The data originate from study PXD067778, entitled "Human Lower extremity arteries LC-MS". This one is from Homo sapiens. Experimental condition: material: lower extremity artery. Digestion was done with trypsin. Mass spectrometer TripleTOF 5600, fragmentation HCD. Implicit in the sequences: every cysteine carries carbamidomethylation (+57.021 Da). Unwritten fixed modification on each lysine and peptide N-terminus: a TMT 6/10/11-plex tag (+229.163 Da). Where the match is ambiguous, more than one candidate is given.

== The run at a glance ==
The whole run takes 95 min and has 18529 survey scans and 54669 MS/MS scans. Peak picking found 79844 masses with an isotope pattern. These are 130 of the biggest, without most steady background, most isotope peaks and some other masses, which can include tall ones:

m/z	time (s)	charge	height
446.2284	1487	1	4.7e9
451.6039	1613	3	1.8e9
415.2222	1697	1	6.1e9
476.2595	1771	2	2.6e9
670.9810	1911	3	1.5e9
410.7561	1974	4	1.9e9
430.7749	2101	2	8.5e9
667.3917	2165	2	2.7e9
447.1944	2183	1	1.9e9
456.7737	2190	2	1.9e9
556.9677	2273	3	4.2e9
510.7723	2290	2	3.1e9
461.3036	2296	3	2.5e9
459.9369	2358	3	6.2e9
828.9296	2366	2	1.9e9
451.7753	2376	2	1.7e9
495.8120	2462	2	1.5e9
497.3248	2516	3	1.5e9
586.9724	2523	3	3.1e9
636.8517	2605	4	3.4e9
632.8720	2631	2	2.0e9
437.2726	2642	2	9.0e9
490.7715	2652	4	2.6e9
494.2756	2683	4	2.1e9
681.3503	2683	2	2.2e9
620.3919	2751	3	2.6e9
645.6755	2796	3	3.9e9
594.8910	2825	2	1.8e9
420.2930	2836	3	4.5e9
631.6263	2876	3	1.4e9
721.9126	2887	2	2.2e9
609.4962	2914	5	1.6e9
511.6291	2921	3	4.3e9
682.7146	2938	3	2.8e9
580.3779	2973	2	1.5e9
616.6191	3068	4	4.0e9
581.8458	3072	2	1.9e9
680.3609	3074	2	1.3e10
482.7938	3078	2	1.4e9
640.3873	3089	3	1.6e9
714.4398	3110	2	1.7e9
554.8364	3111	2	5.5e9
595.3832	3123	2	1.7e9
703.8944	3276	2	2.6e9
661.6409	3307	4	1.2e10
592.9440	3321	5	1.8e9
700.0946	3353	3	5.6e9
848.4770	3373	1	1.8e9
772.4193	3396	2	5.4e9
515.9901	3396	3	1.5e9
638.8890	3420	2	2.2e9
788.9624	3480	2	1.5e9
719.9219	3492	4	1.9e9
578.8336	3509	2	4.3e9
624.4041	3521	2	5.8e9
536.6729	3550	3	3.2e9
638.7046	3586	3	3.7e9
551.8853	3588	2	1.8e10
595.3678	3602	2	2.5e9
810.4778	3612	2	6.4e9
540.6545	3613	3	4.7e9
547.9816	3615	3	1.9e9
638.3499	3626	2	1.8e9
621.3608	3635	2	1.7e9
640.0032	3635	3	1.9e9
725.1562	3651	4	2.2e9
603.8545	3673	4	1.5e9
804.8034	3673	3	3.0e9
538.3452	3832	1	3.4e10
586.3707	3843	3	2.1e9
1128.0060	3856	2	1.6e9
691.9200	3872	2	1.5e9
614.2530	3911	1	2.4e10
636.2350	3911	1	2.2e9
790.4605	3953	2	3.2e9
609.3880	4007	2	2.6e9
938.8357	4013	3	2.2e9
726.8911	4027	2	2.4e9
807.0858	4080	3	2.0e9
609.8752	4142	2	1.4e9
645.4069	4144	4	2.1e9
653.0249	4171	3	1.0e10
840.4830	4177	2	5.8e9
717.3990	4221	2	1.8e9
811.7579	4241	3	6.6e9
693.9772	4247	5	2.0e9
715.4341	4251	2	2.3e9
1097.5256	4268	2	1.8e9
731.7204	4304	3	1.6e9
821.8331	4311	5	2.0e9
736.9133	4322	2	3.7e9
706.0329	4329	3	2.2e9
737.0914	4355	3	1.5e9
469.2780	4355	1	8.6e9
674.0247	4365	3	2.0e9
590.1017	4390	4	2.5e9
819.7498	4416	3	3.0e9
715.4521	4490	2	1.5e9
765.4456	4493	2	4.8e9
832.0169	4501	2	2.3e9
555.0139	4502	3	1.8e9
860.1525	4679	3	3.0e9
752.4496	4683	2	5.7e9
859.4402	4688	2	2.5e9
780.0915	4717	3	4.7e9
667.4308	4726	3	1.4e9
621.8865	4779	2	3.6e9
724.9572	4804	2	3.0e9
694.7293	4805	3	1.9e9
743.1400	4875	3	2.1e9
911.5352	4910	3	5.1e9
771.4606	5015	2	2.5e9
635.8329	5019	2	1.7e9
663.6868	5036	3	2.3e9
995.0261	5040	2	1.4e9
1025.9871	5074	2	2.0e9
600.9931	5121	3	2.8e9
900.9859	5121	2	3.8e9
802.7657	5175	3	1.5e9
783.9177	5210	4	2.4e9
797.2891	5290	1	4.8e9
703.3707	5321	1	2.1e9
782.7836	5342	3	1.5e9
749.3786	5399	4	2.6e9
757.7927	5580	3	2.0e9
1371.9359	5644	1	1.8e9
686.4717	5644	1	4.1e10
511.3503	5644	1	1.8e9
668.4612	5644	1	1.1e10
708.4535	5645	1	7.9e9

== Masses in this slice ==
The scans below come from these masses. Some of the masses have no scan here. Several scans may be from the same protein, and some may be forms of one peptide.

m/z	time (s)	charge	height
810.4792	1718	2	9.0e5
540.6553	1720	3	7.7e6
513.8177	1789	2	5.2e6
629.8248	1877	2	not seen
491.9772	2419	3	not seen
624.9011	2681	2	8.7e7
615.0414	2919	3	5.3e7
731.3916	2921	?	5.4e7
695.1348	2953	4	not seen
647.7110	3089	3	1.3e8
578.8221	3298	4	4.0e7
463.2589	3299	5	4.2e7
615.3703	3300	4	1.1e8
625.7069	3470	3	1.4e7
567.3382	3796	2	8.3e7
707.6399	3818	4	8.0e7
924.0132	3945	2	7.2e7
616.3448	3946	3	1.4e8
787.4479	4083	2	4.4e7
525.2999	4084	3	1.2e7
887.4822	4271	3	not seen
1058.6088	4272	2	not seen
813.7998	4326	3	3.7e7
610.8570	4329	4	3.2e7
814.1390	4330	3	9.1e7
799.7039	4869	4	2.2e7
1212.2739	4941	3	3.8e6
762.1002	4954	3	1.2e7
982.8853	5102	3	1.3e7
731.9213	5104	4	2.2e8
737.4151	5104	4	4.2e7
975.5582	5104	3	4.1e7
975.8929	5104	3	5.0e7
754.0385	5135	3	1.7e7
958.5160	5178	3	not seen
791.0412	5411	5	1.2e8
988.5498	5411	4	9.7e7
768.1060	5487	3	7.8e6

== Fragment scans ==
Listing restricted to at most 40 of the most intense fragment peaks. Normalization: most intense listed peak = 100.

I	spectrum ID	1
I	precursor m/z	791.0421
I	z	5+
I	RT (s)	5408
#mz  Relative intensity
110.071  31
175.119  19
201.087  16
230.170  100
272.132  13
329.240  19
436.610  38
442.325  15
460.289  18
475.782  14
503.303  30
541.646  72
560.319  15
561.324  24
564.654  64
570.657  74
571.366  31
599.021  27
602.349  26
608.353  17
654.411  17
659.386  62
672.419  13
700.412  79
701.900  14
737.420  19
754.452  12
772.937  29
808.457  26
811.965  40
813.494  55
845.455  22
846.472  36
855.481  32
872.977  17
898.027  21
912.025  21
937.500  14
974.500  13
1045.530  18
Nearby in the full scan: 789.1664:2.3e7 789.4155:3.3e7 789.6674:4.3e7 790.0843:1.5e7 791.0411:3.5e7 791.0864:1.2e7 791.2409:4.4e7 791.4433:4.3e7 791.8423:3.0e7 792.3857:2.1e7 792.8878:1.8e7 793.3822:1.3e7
Putative IDs:
1. VLEELHKAEDSLLAAEEAAAKAEADVASLNR (confidence 99%)
Protein: Isoform 6 of Tropomyosin alpha-1 chain (TPM1, P09493-6)
Ions assigned: 175.119 [y1] | 560.319 [y5] | 659.386 [y6] | 845.455 [y8] | 974.500 [y9] | 1045.530 [y10] | 701.900 [y11^2+] | 737.420 [y12^2+] | 772.937 [y13^2+] | 808.457 [y14^2+] | 872.977 [y15^2+] | 937.500 [y16^2+] | 329.240 [b1] | 442.325 [b2] | 571.366 [b3] | 700.412 [b4] | 813.494 [b5] | 475.782 [b6^2+] | 654.411 [b7^2+] | 436.610 [b7^3+] | 460.289 [b8^3+] | 754.452 [b9^2+] | 503.303 [b9^3+] | 811.965 [b10^2+] | 541.646 [b10^3+] | 855.481 [b11^2+] | 570.657 [b11^3+] | 912.025 [b12^2+] | 608.353 [b12^3+] | 846.472 [b11-18^2+] | 672.419 [a4] | 201.087 [int(AE)] | 110.071 [immonium H] | 230.170 [tag ion]

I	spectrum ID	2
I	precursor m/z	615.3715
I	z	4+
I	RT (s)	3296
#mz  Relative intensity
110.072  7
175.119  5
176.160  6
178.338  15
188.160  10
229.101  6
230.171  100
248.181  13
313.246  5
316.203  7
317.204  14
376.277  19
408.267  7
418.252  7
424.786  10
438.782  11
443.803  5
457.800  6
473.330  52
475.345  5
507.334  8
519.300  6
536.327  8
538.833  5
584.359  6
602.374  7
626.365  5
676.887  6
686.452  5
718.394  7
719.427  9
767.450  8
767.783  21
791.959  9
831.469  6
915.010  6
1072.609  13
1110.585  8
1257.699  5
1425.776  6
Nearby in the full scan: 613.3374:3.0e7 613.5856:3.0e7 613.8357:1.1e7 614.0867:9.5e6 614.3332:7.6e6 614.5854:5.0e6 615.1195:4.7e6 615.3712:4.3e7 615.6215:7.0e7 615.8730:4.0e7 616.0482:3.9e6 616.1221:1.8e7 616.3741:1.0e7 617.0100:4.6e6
Putative IDs:
1. STTKPMFTFKEPK (confidence 99%)
Protein: Synaptopodin-2 (SYNPO2, Q9UMS6)
Ions assigned: 376.277 [y1] | 473.330 [y2] | 602.374 [y3] | 791.959 [y9^2+] | 317.204 [b1] | 418.252 [b2] | 519.300 [b3] | 438.782 [b4^2+] | 626.365 [b7^2+] | 676.887 [b8^2+] | 584.359 [y3-18] | 230.171 [tag ion]

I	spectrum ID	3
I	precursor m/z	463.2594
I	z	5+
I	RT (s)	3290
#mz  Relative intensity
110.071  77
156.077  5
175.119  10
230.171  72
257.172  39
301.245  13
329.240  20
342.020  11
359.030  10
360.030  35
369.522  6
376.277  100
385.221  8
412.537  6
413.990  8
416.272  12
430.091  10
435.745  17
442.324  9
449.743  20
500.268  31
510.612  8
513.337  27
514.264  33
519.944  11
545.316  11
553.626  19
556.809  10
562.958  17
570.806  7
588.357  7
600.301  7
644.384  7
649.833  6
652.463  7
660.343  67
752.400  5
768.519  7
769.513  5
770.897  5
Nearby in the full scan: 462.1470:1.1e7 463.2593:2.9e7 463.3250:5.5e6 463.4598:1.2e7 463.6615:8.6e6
Putative IDs:
1. VSEDERDRVLEELHK (confidence 99%)
Protein: Isoform 6 of Tropomyosin alpha-1 chain (TPM1, P09493-6)
Ions assigned: 376.277 [y1] | 513.337 [y2] | 257.172 [y2^2+] | 329.240 [b1] | 416.272 [b2] | 545.316 [b3] | 660.343 [b4] | 519.944 [b11^3+] | 562.958 [b12^3+] | 600.301 [b8-17^2+] | 649.833 [b9-17^2+] | 770.897 [b11-17^2+] | 301.245 [a1] | 110.071 [immonium H] | 230.171 [tag ion]

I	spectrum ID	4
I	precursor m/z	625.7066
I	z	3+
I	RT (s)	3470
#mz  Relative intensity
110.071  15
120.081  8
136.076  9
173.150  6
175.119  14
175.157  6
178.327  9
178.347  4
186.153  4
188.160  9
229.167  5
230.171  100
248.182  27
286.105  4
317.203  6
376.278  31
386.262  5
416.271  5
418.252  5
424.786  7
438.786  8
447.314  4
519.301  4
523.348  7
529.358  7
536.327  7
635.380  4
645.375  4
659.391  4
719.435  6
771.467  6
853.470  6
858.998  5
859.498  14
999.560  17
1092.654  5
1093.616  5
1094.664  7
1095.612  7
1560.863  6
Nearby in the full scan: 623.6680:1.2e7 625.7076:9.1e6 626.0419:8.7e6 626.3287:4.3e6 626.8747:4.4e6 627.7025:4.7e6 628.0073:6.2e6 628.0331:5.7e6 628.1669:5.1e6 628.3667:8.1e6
Compared with scan 2, this peptide measures about 583.36 Da lighter. Recurring here: that scan's b1, b2, b3, b4^2+ and y1.
Putative IDs:
1. STTKPMFTFK (confidence 99%)
Protein: Synaptopodin-2 (SYNPO2, Q9UMS6)
Ions assigned: 376.278 [y1] | 523.348 [y2] | 771.467 [y4] | 999.560 [y6] | 317.203 [b1] | 418.252 [b2] | 519.301 [b3] | 438.786 [b4^2+] | 120.081 [immonium F] | 230.171 [tag ion]

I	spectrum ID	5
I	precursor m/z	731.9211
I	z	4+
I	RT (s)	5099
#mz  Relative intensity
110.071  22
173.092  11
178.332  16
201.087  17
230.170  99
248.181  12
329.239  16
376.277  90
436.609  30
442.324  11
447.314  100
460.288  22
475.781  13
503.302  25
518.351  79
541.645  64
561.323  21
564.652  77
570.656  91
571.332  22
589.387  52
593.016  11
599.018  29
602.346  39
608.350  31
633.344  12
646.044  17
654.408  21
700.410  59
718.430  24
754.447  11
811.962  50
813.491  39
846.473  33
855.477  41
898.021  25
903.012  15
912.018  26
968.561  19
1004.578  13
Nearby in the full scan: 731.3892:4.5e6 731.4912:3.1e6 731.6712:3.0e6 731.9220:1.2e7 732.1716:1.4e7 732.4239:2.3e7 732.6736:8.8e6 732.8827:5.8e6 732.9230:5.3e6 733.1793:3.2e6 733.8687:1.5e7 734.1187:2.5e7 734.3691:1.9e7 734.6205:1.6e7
Against scan 1, this peptide measures about 1026.52 Da lighter. The peaks in common include scan 1's b8^3+, b9^2+, b9^3+, b10^2+, b10^3+, b11^2+, b11^3+ and b12^2+.
Putative IDs:
1. VLEELHKAEDSLLAAEEAAAK (confidence 99%)
Protein: Isoform 6 of Tropomyosin alpha-1 chain (TPM1, P09493-6)
Ions assigned: 376.277 [y1] | 447.314 [y2] | 518.351 [y3] | 589.387 [y4] | 718.430 [y5] | 329.239 [b1] | 442.324 [b2] | 700.410 [b4] | 813.491 [b5] | 475.781 [b6^2+] | 654.408 [b7^2+] | 436.609 [b7^3+] | 460.288 [b8^3+] | 754.447 [b9^2+] | 503.302 [b9^3+] | 811.962 [b10^2+] | 541.645 [b10^3+] | 855.477 [b11^2+] | 570.656 [b11^3+] | 912.018 [b12^2+] | 968.561 [b13^2+] | 646.044 [b13^3+] | 846.473 [b11-18^2+] | 903.012 [b12-18^2+] | 173.092 [int(AE-28)] | 201.087 [int(AE)] | 110.071 [immonium H] | 230.170 [tag ion]

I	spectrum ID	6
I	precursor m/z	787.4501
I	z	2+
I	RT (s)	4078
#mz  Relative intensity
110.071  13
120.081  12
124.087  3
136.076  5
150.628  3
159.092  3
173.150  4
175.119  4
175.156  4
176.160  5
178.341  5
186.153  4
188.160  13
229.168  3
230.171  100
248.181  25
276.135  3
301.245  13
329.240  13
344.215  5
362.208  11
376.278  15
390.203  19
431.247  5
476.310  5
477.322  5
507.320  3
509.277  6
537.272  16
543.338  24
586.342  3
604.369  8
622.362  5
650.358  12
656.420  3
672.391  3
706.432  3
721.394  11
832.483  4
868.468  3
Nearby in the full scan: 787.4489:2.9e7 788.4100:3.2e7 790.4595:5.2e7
Putative IDs:
1. CFLAFTQTK (confidence 99%)
Protein: Tetranectin (CLEC3B, P05452)
Ions assigned: 376.278 [y1] | 477.322 [y2] | 706.432 [y4] | 390.203 [b1] | 537.272 [b2] | 650.358 [b3] | 721.394 [b4] | 868.468 [b5] | 362.208 [a1] | 509.277 [a2] | 622.362 [a3] | 120.081 [immonium F] | 230.171 [tag ion]

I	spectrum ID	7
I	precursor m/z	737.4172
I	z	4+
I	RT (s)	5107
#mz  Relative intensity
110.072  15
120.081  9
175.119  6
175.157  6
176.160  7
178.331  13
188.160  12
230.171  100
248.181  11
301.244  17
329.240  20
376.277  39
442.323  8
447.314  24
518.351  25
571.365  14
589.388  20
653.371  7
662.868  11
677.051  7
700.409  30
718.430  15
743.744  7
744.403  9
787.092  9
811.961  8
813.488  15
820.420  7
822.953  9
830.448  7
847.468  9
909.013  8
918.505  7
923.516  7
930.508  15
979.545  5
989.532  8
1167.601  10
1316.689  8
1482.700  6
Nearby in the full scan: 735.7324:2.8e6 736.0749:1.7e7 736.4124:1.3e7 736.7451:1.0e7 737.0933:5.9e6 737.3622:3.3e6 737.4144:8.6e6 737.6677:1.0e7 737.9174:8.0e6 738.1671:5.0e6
Against scan 5, this peptide measures about 21.98 Da heavier. The peaks in common include scan 5's b2, b4, b5, y1, y2, y3, y4 and y5. Moved by the same mass, divided by the ion's charge: that scan's b10^2+ to 822.953, b13^2+ to 979.545, b13^3+ to 653.371.
Putative IDs:
1. VLEELHKAEDSLLAAEEAAAK and a sodium ion in place of a proton (+21.982 Da), position not fixed by the fragments (confidence 90%)
Protein: Isoform 6 of Tropomyosin alpha-1 chain (TPM1, P09493-6)
Ions assigned: 376.277 [y1] | 447.314 [y2] | 518.351 [y3] | 589.388 [y4] | 718.430 [y5] | 847.468 [y6] | 918.505 [y7] | 820.420 [y14^2+] | 329.240 [b1] | 442.323 [b2] | 571.365 [b3] | 700.409 [b4] | 813.488 [b5] | 822.953 [b10^2+] | 979.545 [b13^2+] | 653.371 [b13^3+] | 677.051 [b14^3+] | 743.744 [b16^3+] | 830.448 [y6-17] | 301.244 [a1] | 110.072 [immonium H] | 230.171 [tag ion]

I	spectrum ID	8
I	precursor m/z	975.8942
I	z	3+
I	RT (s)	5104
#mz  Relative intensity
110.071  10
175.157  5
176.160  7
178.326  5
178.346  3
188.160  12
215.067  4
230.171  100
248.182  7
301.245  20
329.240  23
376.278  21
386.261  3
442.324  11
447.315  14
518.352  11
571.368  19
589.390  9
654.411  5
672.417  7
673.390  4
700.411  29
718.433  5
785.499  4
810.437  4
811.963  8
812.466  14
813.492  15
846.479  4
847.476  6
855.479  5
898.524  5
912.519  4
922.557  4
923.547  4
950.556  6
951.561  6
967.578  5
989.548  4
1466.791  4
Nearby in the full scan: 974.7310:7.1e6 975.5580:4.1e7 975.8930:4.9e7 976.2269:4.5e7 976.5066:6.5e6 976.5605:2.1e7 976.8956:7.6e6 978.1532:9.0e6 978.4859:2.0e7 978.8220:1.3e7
Putative IDs:
1. VLEELHKAEDSLLAAEEAAAK selected as M+1 (confidence 99%)
Protein: Isoform 6 of Tropomyosin alpha-1 chain (TPM1, P09493-6)
Ions assigned: 376.278 [y1] | 447.315 [y2] | 518.352 [y3] | 589.390 [y4] | 718.433 [y5] | 847.476 [y6] | 989.548 [y8] | 329.240 [b1] | 442.324 [b2] | 571.368 [b3] | 700.411 [b4] | 813.492 [b5] | 950.556 [b6] | 654.411 [b7^2+] | 811.963 [b10^2+] | 855.479 [b11^2+] | 846.479 [b11-18^2+] | 301.245 [a1] | 672.417 [a4] | 785.499 [a5] | 922.557 [a6] | 110.071 [immonium H] | 230.171 [tag ion] | 812.466 [b10^2+ 13C] | 951.561 [b6 13C]

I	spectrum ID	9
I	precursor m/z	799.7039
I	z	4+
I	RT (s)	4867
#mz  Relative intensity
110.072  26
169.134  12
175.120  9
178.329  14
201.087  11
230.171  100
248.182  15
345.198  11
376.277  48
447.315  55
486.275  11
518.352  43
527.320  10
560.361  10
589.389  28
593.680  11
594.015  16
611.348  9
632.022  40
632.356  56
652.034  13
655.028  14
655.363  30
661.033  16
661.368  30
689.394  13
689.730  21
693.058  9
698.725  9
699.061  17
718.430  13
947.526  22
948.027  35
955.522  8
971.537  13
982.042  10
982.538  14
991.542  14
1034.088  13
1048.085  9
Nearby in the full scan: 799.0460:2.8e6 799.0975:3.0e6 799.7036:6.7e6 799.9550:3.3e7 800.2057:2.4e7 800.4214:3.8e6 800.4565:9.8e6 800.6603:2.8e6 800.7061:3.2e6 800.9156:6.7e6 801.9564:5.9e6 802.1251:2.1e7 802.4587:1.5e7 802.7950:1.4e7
Against scan 5, the neutral mass is about 271.13 Da heavier. Shared peaks include scan 5's y1, y2, y3, y4 and y5. Moved by the same mass, divided by the ion's charge: that scan's b4 to 971.537 (b6 here), b6^2+ to 611.348 (b8^2+ here), b9^3+ to 593.680 (b11^3+ here), b10^2+ to 947.526 (b12^2+ here), b10^3+ to 632.022 (b12^3+ here).
Putative IDs:
1. DRVLEELHKAEDSLLAAEEAAAK (confidence 99%)
Protein: Isoform 6 of Tropomyosin alpha-1 chain (TPM1, P09493-6)
Ions assigned: 376.277 [y1] | 447.315 [y2] | 518.352 [y3] | 589.389 [y4] | 718.430 [y5] | 345.198 [b1] | 971.537 [b6] | 486.275 [b6^2+] | 611.348 [b8^2+] | 593.680 [b11^3+] | 947.526 [b12^2+] | 632.022 [b12^3+] | 661.033 [b13^3+] | 698.725 [b14^3+] | 1048.085 [y16-17^2+] | 982.042 [b13-18^2+] | 982.538 [b13-17^2+] | 201.087 [int(AE)] | 110.072 [immonium H] | 230.171 [tag ion] | 594.015 [b11^3+ 13C] | 632.356 [b12^3+ 13C] | 661.368 [b13^3+ 13C] | 699.061 [b14^3+ 13C] | 948.027 [b12^2+ 13C]

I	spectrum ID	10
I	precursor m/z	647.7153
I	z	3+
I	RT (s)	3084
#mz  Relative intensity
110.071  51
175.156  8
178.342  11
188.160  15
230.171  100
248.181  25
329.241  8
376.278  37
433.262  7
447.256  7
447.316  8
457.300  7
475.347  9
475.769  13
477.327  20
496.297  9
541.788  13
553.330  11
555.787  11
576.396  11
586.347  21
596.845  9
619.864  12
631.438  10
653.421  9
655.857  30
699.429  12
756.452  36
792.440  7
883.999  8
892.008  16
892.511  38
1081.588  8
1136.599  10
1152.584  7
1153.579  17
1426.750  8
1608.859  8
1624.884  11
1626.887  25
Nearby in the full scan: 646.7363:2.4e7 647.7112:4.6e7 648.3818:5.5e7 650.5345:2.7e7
Putative IDs:
1. SKQLEEDIAAK and a sodium ion in place of a proton (+21.982 Da), position not fixed by the fragments (confidence 40%)
Protein: Isoform 6 of Tropomyosin alpha-1 chain (TPM1, P09493-6), if the peptide is right
Ions assigned: 376.278 [y1] | 447.316 [y2] | 631.438 [y4] | 655.857 [b7^2+] | 230.171 [tag ion]

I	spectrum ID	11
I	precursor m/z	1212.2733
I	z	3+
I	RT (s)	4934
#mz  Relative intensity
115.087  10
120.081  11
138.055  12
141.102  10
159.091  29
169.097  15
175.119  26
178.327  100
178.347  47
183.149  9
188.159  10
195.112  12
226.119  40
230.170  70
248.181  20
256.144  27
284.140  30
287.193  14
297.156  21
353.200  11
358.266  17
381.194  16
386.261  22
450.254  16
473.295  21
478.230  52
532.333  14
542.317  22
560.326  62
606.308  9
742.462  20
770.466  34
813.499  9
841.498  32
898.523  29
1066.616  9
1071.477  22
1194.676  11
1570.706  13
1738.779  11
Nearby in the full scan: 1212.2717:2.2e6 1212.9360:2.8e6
Putative IDs:
1. GVSSPIAGPAQPPPWPQPAPWSQPAFYDSSER selected as M+1 (confidence 55%)
2. GVSSPIAGPAQPPPWPQPAPWSQ[+0.9840]PAFYDSSER (confidence 35%)
Either deamidation, or the instrument picked a heavier isotope.
Protein: Synaptopodin-2 (SYNPO2, Q9UMS6)
Ions assigned (best match): 175.119 [y1] | 478.230 [y4] | 1071.477 [y9] | 287.193 [b1] | 386.261 [b2] | 473.295 [b3] | 560.326 [b4] | 770.466 [b6] | 841.498 [b7] | 898.523 [b8] | 1066.616 [b10] | 1194.676 [b11] | 542.317 [b4-18] | 358.266 [a2] | 532.333 [a4] | 141.102 [int(PA-28)] | 169.097 [int(PA)] | 195.112 [int(PP)] | 226.119 [int(QP)] | 256.144 [int(PW-28)] | 284.140 [int(PW)] | 297.156 [int(PAQ)] | 381.194 [int(PPW)] | 606.308 [int(PPWPQ)] | 120.081 [immonium F] | 159.091 [immonium W] | 230.170 [tag ion]

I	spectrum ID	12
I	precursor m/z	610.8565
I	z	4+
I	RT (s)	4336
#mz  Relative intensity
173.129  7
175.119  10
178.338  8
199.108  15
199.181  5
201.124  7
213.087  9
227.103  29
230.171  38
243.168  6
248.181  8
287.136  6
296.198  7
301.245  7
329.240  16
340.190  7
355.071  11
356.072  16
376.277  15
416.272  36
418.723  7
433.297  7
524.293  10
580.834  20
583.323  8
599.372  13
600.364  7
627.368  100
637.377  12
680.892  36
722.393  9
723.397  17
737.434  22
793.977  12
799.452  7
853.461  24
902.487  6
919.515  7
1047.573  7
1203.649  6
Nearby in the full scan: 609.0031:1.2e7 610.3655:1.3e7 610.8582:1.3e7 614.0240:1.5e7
Putative IDs:
1. VSPNPELLSLLQNSEGKR selected as M+1 (confidence 99%)
Protein: Synaptopodin-2 (SYNPO2, Q9UMS6)
Ions assigned: 175.119 [y1] | 919.515 [y6] | 1047.573 [y7] | 524.293 [y7^2+] | 580.834 [y8^2+] | 637.377 [y9^2+] | 680.892 [y10^2+] | 737.434 [y11^2+] | 793.977 [y12^2+] | 329.240 [b1] | 416.272 [b2] | 627.368 [b4] | 853.461 [b6] | 902.487 [y6-17] | 301.245 [a1] | 599.372 [a4] | 173.129 [int(LS-28)] | 199.108 [int(PE-28)] | 201.124 [int(LS)] | 227.103 [int(PE)] | 340.190 [int(PEL)] | 230.171 [tag ion]

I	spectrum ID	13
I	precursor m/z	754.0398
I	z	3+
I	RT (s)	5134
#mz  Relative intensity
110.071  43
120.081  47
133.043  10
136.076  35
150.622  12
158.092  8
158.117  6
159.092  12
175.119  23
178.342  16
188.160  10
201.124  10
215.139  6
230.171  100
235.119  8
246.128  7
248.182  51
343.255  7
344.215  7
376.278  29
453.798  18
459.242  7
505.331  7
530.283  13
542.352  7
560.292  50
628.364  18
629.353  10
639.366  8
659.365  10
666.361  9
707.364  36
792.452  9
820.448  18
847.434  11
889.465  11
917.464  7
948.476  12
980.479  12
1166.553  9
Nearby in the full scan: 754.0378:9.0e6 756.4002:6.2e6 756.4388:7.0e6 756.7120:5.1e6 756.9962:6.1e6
Putative IDs:
1. GTGDFICISMTGGAPWGFR selected as M+1 (confidence 90%)
Protein: Synaptopodin-2 (SYNPO2, Q9UMS6)
Ions assigned: 175.119 [y1] | 847.434 [y8] | 948.476 [y9] | 1166.553 [y11] | 560.292 [b4] | 707.364 [b5] | 820.448 [b6] | 980.479 [b7] | 158.092 [y1-17] | 792.452 [a6] | 120.081 [immonium F] | 133.043 [immonium C(cam)] | 159.092 [immonium W] | 230.171 [tag ion]

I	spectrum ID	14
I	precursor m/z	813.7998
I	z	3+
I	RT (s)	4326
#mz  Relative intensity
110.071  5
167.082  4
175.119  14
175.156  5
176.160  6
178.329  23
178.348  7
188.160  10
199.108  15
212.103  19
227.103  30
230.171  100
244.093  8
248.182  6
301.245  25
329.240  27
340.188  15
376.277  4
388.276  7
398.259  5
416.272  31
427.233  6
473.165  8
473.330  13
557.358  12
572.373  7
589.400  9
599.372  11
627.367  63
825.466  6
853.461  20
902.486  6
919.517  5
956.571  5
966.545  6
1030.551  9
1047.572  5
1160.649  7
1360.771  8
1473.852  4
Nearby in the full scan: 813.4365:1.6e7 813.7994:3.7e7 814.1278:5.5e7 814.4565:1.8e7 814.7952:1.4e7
Putative IDs:
1. VSPNPELLSLLQNSEGKR (confidence 90%)
Protein: Synaptopodin-2 (SYNPO2, Q9UMS6)
Ions assigned: 175.119 [y1] | 589.400 [y3] | 919.517 [y6] | 1047.572 [y7] | 1160.649 [y8] | 1360.771 [y10] | 1473.852 [y11] | 329.240 [b1] | 416.272 [b2] | 627.367 [b4] | 853.461 [b6] | 966.545 [b7] | 572.373 [y3-17] | 902.486 [y6-17] | 1030.551 [y7-17] | 398.259 [b2-18] | 301.245 [a1] | 388.276 [a2] | 599.372 [a4] | 825.466 [a6] | 199.108 [int(PE-28)] | 212.103 [int(PN)] | 227.103 [int(PE)] | 340.188 [int(PEL)] | 230.171 [tag ion]

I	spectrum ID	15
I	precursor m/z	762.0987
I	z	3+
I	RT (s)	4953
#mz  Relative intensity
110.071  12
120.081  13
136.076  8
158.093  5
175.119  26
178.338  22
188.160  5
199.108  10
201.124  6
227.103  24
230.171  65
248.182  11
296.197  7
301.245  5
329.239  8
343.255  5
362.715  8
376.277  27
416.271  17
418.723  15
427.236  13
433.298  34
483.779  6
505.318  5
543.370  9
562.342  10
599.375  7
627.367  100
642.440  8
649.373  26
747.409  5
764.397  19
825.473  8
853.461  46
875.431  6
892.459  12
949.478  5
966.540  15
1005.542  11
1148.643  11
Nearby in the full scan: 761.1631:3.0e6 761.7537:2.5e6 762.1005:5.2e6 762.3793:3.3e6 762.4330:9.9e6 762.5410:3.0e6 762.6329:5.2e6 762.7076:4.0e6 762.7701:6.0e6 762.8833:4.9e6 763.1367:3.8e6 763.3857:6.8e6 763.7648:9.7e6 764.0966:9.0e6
Relative to scan 14, the neutral mass is about 155.10 Da lighter. Recurring here: scan 14's b1, b2, b4, b6 and b7. Shifted by that mass: scan 14's y6 to 764.397 (y5 here), y7 to 892.459 (y6 here), y8 to 1005.542 (y7 here).
Putative IDs:
1. VSPNPELLSLLQN[+0.9840]SEGK (confidence 99%)
Protein: Synaptopodin-2 (SYNPO2, Q9UMS6)
Ions assigned: 376.277 [y1] | 433.298 [y2] | 562.342 [y3] | 649.373 [y4] | 764.397 [y5] | 892.459 [y6] | 1005.542 [y7] | 329.239 [b1] | 416.271 [b2] | 627.367 [b4] | 853.461 [b6] | 966.540 [b7] | 875.431 [y6-17] | 1148.643 [b9-18] | 301.245 [a1] | 599.375 [a4] | 825.473 [a6] | 199.108 [int(PE-28)] | 201.124 [int(LS)] | 227.103 [int(PE)] | 230.171 [tag ion]

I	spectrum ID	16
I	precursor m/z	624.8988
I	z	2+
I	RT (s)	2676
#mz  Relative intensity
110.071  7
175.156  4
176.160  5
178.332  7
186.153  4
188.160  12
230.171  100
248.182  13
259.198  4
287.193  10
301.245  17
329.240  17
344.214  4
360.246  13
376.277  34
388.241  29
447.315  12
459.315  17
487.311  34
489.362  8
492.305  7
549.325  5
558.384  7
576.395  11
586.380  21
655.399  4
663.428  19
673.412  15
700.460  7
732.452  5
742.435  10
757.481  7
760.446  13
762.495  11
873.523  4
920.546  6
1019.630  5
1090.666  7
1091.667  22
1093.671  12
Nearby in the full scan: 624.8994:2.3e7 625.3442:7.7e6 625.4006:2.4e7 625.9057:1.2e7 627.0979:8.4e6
Putative IDs:
1. GTVVSSIK (confidence 99%)
Protein: Synaptopodin-2 (SYNPO2, Q9UMS6)
Ions assigned: 376.277 [y1] | 489.362 [y2] | 576.395 [y3] | 663.428 [y4] | 762.495 [y5] | 287.193 [b1] | 388.241 [b2] | 487.311 [b3] | 586.380 [b4] | 673.412 [b5] | 760.446 [b6] | 873.523 [b7] | 558.384 [y3-18] | 655.399 [b5-18] | 742.435 [b6-18] | 259.198 [a1] | 360.246 [a2] | 459.315 [a3] | 732.452 [a6] | 230.171 [tag ion]
Probably co-isolated: VYGPGVAK (2+, m/z 624.89): 447.315 [y2] | 492.305 [b2] | 549.325 [b3] | 700.460 [y5] | 757.481 [y6] | 920.546 [y7]

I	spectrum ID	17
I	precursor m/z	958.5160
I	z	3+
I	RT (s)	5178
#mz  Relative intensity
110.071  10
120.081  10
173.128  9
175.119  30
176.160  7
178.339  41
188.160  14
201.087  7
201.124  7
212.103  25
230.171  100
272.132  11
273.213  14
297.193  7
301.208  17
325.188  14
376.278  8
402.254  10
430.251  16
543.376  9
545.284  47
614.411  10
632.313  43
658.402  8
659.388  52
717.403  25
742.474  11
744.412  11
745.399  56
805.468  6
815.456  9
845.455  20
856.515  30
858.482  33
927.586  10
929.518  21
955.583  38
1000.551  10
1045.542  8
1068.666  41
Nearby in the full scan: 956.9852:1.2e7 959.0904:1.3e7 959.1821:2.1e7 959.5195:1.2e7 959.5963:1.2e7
Compared with scan 1, this peptide measures about 1077.65 Da lighter. Recurring here: that scan's y1, y6, y8 and y10.
Putative IDs:
1. AEDSLLAAEEAAAKAEADVASLNR (confidence 99%)
Protein: Isoform 6 of Tropomyosin alpha-1 chain (TPM1, P09493-6)
Ions assigned: 175.119 [y1] | 402.254 [y3] | 659.388 [y6] | 845.455 [y8] | 1045.542 [y10] | 301.208 [b1] | 430.251 [b2] | 545.284 [b3] | 632.313 [b4] | 745.399 [b5] | 858.482 [b6] | 929.518 [b7] | 1000.551 [b8] | 272.132 [y2-17] | 273.213 [a1] | 717.403 [a5] | 173.128 [int(SL-28)] | 201.087 [int(AE)] | 201.124 [int(SL)] | 230.171 [tag ion]

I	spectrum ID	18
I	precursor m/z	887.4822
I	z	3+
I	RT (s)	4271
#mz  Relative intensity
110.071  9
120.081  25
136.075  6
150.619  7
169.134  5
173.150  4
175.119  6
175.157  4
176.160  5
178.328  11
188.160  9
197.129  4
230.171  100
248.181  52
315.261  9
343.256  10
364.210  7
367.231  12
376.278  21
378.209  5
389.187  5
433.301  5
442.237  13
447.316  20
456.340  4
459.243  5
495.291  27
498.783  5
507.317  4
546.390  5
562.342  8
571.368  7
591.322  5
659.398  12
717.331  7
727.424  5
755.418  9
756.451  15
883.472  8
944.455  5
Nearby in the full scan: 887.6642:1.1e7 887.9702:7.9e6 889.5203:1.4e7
Putative IDs:
1. HQPYQLNASLFTFQPPDAK (confidence 99%)
Protein: Synaptopodin-2 (SYNPO2, Q9UMS6)
Ions assigned: 376.278 [y1] | 447.316 [y2] | 562.342 [y3] | 659.398 [y4] | 756.451 [y5] | 367.231 [b1] | 495.291 [b2] | 755.418 [b4] | 378.209 [b4^2+] | 883.472 [b5] | 442.237 [b5^2+] | 498.783 [b6^2+] | 591.322 [b8^2+] | 389.187 [int(QPY)] | 110.071 [immonium H] | 120.081 [immonium F] | 136.075 [immonium Y] | 230.171 [tag ion]

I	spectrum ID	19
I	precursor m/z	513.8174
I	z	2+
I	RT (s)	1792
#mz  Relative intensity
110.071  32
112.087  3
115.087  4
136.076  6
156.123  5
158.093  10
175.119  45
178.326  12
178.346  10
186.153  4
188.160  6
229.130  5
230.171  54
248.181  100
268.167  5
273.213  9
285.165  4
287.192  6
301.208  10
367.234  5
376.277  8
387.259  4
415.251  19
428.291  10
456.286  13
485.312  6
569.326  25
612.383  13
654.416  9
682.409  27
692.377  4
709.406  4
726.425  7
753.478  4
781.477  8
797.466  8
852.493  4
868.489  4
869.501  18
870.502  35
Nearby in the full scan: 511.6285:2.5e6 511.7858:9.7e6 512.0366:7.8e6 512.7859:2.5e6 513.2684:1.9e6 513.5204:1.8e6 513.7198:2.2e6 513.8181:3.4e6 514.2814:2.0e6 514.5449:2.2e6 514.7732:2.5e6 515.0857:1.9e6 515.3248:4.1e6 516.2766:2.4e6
Putative IDs:
1. ANPGLVAR (confidence 99%)
Protein: Lipopolysaccharide-binding protein (LBP, P18428)
Ions assigned: 175.119 [y1] | 612.383 [y6] | 726.425 [y7] | 301.208 [b1] | 415.251 [b2] | 569.326 [b4] | 682.409 [b5] | 781.477 [b6] | 158.093 [y1-17] | 229.130 [y2-17] | 709.406 [y7-17] | 273.213 [a1] | 387.259 [a2] | 654.416 [a5] | 753.478 [a6] | 268.167 [int(PGL)] | 367.234 [int(PGLV)] | 112.087 [immonium R-17] | 230.171 [tag ion]

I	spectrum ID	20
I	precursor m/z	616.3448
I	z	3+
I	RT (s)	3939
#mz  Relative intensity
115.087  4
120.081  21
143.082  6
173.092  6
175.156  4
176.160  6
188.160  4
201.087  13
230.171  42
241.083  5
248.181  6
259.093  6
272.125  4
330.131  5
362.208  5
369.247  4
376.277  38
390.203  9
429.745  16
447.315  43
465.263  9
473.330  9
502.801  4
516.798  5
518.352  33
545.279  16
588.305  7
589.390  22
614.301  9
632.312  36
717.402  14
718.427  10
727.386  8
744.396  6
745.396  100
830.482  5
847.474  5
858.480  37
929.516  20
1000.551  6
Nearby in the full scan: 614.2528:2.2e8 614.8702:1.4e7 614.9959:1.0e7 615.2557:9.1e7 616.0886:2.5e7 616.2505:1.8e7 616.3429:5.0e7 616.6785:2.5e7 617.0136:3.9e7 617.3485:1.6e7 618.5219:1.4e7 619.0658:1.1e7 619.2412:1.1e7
Against scan 17, the neutral mass is about 1026.51 Da lighter. Shared peaks include scan 17's b3, b4, b5, b6, b7 and b8.
Putative IDs:
1. AEDSLLAAEEAAAK (confidence 99%)
Protein: Isoform 6 of Tropomyosin alpha-1 chain (TPM1, P09493-6)
Ions assigned: 376.277 [y1] | 447.315 [y2] | 518.352 [y3] | 589.390 [y4] | 718.427 [y5] | 847.474 [y6] | 545.279 [b3] | 632.312 [b4] | 745.396 [b5] | 858.480 [b6] | 929.516 [b7] | 1000.551 [b8] | 614.301 [b4-18] | 727.386 [b5-18] | 717.402 [a5] | 830.482 [a6] | 115.087 [int(AA-28)] | 143.082 [int(AA)] | 173.092 [int(AE-28)] | 201.087 [int(AE)] | 241.083 [int(EE-18)] | 259.093 [int(EE)] | 272.125 [int(AAE)] | 330.131 [int(AEE)] | 230.171 [tag ion]

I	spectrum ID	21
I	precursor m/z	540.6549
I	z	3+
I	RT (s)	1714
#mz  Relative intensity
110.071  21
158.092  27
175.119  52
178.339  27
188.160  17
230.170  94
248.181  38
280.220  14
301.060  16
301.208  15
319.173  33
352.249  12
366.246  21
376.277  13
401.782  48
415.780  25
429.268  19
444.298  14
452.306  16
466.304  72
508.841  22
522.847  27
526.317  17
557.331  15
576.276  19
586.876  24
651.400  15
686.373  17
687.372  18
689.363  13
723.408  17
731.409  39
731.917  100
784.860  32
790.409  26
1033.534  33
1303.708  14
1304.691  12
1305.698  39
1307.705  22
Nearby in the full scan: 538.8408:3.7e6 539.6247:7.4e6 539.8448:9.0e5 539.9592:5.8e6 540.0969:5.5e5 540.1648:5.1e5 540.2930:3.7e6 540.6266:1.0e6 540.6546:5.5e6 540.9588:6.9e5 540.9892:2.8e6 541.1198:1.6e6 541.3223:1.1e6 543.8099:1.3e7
Putative IDs:
1. KSGVTIQESGR (confidence 99%)
Protein: a variant or close relative of Synaptopodin-2 (SYNPO2, Q9UMS6)
Ions assigned: 175.119 [y1] | 319.173 [y3] | 576.276 [y5] | 689.363 [y6] | 790.409 [y7] | 1033.534 [y10] | 366.246 [b3^2+] | 415.780 [b4^2+] | 466.304 [b5^2+] | 522.847 [b6^2+] | 586.876 [b7^2+] | 651.400 [b8^2+] | 158.092 [y1-17] | 230.170 [tag ion]

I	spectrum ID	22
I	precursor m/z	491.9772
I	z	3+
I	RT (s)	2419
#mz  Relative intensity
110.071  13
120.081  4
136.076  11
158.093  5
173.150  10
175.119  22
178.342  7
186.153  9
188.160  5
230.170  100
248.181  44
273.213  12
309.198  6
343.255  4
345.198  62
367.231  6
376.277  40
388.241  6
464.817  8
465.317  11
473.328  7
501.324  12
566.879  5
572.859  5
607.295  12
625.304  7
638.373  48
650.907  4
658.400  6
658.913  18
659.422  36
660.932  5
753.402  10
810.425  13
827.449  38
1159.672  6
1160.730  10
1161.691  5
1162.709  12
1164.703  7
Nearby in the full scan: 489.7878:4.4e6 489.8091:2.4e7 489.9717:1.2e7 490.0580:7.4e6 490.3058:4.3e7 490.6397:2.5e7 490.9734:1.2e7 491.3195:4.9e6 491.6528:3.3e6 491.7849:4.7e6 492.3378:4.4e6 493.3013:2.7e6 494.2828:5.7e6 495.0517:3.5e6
Putative IDs:
1. TGILQEAKR (confidence 90%)
Protein: Synaptopodin-2 (SYNPO2, Q9UMS6)
Ions assigned: 175.119 [y1] | 388.241 [b2] | 501.324 [b3] | 158.093 [y1-17] | 473.328 [a3] | 230.170 [tag ion]

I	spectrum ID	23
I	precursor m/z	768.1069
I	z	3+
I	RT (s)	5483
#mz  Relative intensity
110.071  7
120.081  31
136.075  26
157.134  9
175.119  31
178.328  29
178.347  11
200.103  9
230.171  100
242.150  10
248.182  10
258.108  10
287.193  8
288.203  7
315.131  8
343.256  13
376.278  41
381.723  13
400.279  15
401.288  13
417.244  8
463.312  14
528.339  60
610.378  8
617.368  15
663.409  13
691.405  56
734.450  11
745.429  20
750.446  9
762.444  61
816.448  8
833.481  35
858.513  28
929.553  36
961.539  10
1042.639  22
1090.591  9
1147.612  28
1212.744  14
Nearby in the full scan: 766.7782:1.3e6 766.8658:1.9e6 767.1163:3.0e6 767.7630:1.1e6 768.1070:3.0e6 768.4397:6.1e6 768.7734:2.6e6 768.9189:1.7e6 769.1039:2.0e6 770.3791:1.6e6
Putative IDs:
1. GLQYAAQEGLLALQSELLR (confidence 99%)
Protein: Lipopolysaccharide-binding protein (LBP, P18428)
Ions assigned: 175.119 [y1] | 288.203 [y2] | 401.288 [y3] | 617.368 [y5] | 745.429 [y6] | 858.513 [y7] | 929.553 [y8] | 1042.639 [y9] | 1212.744 [y11] | 287.193 [b1] | 400.279 [b2] | 528.339 [b3] | 691.405 [b4] | 762.444 [b5] | 833.481 [b6] | 961.539 [b7] | 1090.591 [b8] | 1147.612 [b9] | 816.448 [b6-17] | 663.409 [a4] | 734.450 [a5] | 242.150 [int(LQ)] | 315.131 [int(QEG)] | 136.075 [immonium Y] | 230.171 [tag ion]

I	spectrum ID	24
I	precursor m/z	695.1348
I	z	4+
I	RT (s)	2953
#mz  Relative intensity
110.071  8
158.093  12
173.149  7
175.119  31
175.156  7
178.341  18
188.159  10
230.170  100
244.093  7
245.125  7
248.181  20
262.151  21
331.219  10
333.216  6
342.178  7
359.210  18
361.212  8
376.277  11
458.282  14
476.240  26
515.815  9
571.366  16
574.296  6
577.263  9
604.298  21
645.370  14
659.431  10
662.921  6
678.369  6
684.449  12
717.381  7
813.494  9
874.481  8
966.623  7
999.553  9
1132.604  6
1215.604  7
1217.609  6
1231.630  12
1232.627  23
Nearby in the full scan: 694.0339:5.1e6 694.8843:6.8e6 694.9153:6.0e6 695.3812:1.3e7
Putative IDs:
1. MDQITAQKEEDKVGGTPSR (confidence 99%)
Protein: Synaptopodin-2 (SYNPO2, Q9UMS6)
Ions assigned: 175.119 [y1] | 262.151 [y2] | 574.296 [y6] | 515.815 [y8^2+] | 361.212 [b1] | 476.240 [b2] | 604.298 [b3] | 717.381 [b4] | 158.093 [y1-17] | 245.125 [y2-17] | 342.178 [y3-17] | 333.216 [a1] | 230.170 [tag ion]

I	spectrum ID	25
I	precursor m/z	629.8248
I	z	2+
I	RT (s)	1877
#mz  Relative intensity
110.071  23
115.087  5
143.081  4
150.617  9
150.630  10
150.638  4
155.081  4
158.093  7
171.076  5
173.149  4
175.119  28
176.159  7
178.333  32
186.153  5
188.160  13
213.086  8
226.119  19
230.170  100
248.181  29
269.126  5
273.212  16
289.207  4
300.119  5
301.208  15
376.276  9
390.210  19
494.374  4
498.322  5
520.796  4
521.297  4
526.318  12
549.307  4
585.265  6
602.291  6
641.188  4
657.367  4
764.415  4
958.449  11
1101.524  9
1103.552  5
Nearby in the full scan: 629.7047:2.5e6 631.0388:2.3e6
Putative IDs:
1. APQMPDSQR (confidence 99%)
Protein: Synaptopodin-2 (SYNPO2, Q9UMS6)
Ions assigned: 175.119 [y1] | 390.210 [y3] | 602.291 [y5] | 958.449 [y8] | 301.208 [b1] | 526.318 [b3] | 657.367 [b4] | 158.093 [y1-17] | 585.265 [y5-17] | 273.212 [a1] | 498.322 [a3] | 300.119 [int(PDS)] | 230.170 [tag ion]

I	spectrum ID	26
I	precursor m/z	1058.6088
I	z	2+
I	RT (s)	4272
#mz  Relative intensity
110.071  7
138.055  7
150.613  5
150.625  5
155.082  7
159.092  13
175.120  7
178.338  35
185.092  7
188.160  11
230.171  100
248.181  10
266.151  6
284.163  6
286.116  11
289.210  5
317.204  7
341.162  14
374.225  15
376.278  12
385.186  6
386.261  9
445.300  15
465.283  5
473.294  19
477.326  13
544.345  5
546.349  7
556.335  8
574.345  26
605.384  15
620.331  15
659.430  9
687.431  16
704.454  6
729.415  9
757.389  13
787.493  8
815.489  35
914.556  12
Putative IDs:
1. SGVTIQVWKPSVVEE (confidence 99%)
Protein: Synaptopodin-2 (SYNPO2, Q9UMS6)
Ions assigned: 317.204 [b1] | 374.225 [b2] | 473.294 [b3] | 574.345 [b4] | 687.431 [b5] | 815.489 [b6] | 914.556 [b7] | 556.335 [b4-18] | 289.210 [a1] | 445.300 [a3] | 546.349 [a4] | 659.430 [a5] | 787.493 [a6] | 266.151 [int(PSV-18)] | 284.163 [int(PSV)] | 159.092 [immonium W] | 230.171 [tag ion]

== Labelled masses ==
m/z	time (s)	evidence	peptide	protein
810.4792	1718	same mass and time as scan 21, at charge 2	KSGVTIQESGR	a variant or close relative of SYNPO2
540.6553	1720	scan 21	KSGVTIQESGR	a variant or close relative of SYNPO2
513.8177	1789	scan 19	ANPGLVAR	LBP
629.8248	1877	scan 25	APQMPDSQR	SYNPO2
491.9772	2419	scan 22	TGILQEAKR	SYNPO2
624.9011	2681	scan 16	GTVVSSIK	SYNPO2
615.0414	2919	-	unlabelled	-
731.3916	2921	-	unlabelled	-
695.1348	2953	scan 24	MDQITAQKEEDKVGGTPSR	SYNPO2
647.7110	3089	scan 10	SKQLEEDIAAK + a sodium ion in place of a proton (+21.982 Da) (site open) (only a guess)	TPM1, if the peptide is right
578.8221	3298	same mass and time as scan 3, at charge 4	VSEDERDRVLEELHK	TPM1
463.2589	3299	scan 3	VSEDERDRVLEELHK	TPM1
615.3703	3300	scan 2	STTKPMFTFKEPK	SYNPO2
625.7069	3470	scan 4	STTKPMFTFK	SYNPO2
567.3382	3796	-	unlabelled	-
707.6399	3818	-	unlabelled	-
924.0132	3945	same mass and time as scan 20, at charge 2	AEDSLLAAEEAAAK	TPM1
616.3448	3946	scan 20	AEDSLLAAEEAAAK	TPM1
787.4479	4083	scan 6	CFLAFTQTK	CLEC3B
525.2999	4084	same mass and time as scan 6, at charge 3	CFLAFTQTK	CLEC3B
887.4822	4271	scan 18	HQPYQLNASLFTFQPPDAK	SYNPO2
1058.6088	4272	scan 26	SGVTIQVWKPSVVEE	SYNPO2
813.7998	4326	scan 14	VSPNPELLSLLQNSEGKR	SYNPO2
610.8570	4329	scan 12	VSPNPELLSLLQNSEGKR selected as M+1	SYNPO2
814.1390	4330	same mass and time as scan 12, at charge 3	VSPNPELLSLLQNSEGKR selected as M+1	SYNPO2
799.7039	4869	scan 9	DRVLEELHKAEDSLLAAEEAAAK	TPM1
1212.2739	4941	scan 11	GVSSPIAGPAQPPPWPQPAPWSQPAFYDSSER selected as M+1 (uncertain)	SYNPO2
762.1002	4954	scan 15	VSPNPELLSLLQN[+0.9840]SEGK	SYNPO2
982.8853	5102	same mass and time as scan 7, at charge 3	VLEELHKAEDSLLAAEEAAAK + a sodium ion in place of a proton (+21.982 Da) (site open)	TPM1
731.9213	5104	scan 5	VLEELHKAEDSLLAAEEAAAK	TPM1
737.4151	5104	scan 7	VLEELHKAEDSLLAAEEAAAK and a sodium ion in place of a proton (+21.982 Da), position not fixed by the fragments	TPM1
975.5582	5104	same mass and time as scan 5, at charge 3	VLEELHKAEDSLLAAEEAAAK	TPM1
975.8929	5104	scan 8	VLEELHKAEDSLLAAEEAAAK selected as M+1	TPM1
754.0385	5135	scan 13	GTGDFICISMTGGAPWGFR selected as M+1	SYNPO2
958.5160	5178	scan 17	AEDSLLAAEEAAAKAEADVASLNR	TPM1
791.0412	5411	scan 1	VLEELHKAEDSLLAAEEAAAKAEADVASLNR	TPM1
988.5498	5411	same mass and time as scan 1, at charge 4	VLEELHKAEDSLLAAEEAAAKAEADVASLNR	TPM1
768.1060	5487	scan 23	GLQYAAQEGLLALQSELLR	LBP

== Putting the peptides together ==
- Scans 1, 3, 5, 7, 8, 9, 17 and 20: 6 peptides of Isoform 6 of Tropomyosin alpha-1 chain (TPM1, P09493-6). These scans cover residues 52-90 of its 284 residues. Scan 10 may belong here too.
- Scans 2, 4, 11, 12, 13, 14, 15, 16, 18, 21, 22, 24, 25 and 26: 13 peptides of Synaptopodin-2 (SYNPO2, Q9UMS6) or of its close relatives.
- Scans 19 and 23: 2 peptides of Lipopolysaccharide-binding protein (LBP, P18428). These scans cover residues 26-33 and 38-56 of its 481 residues.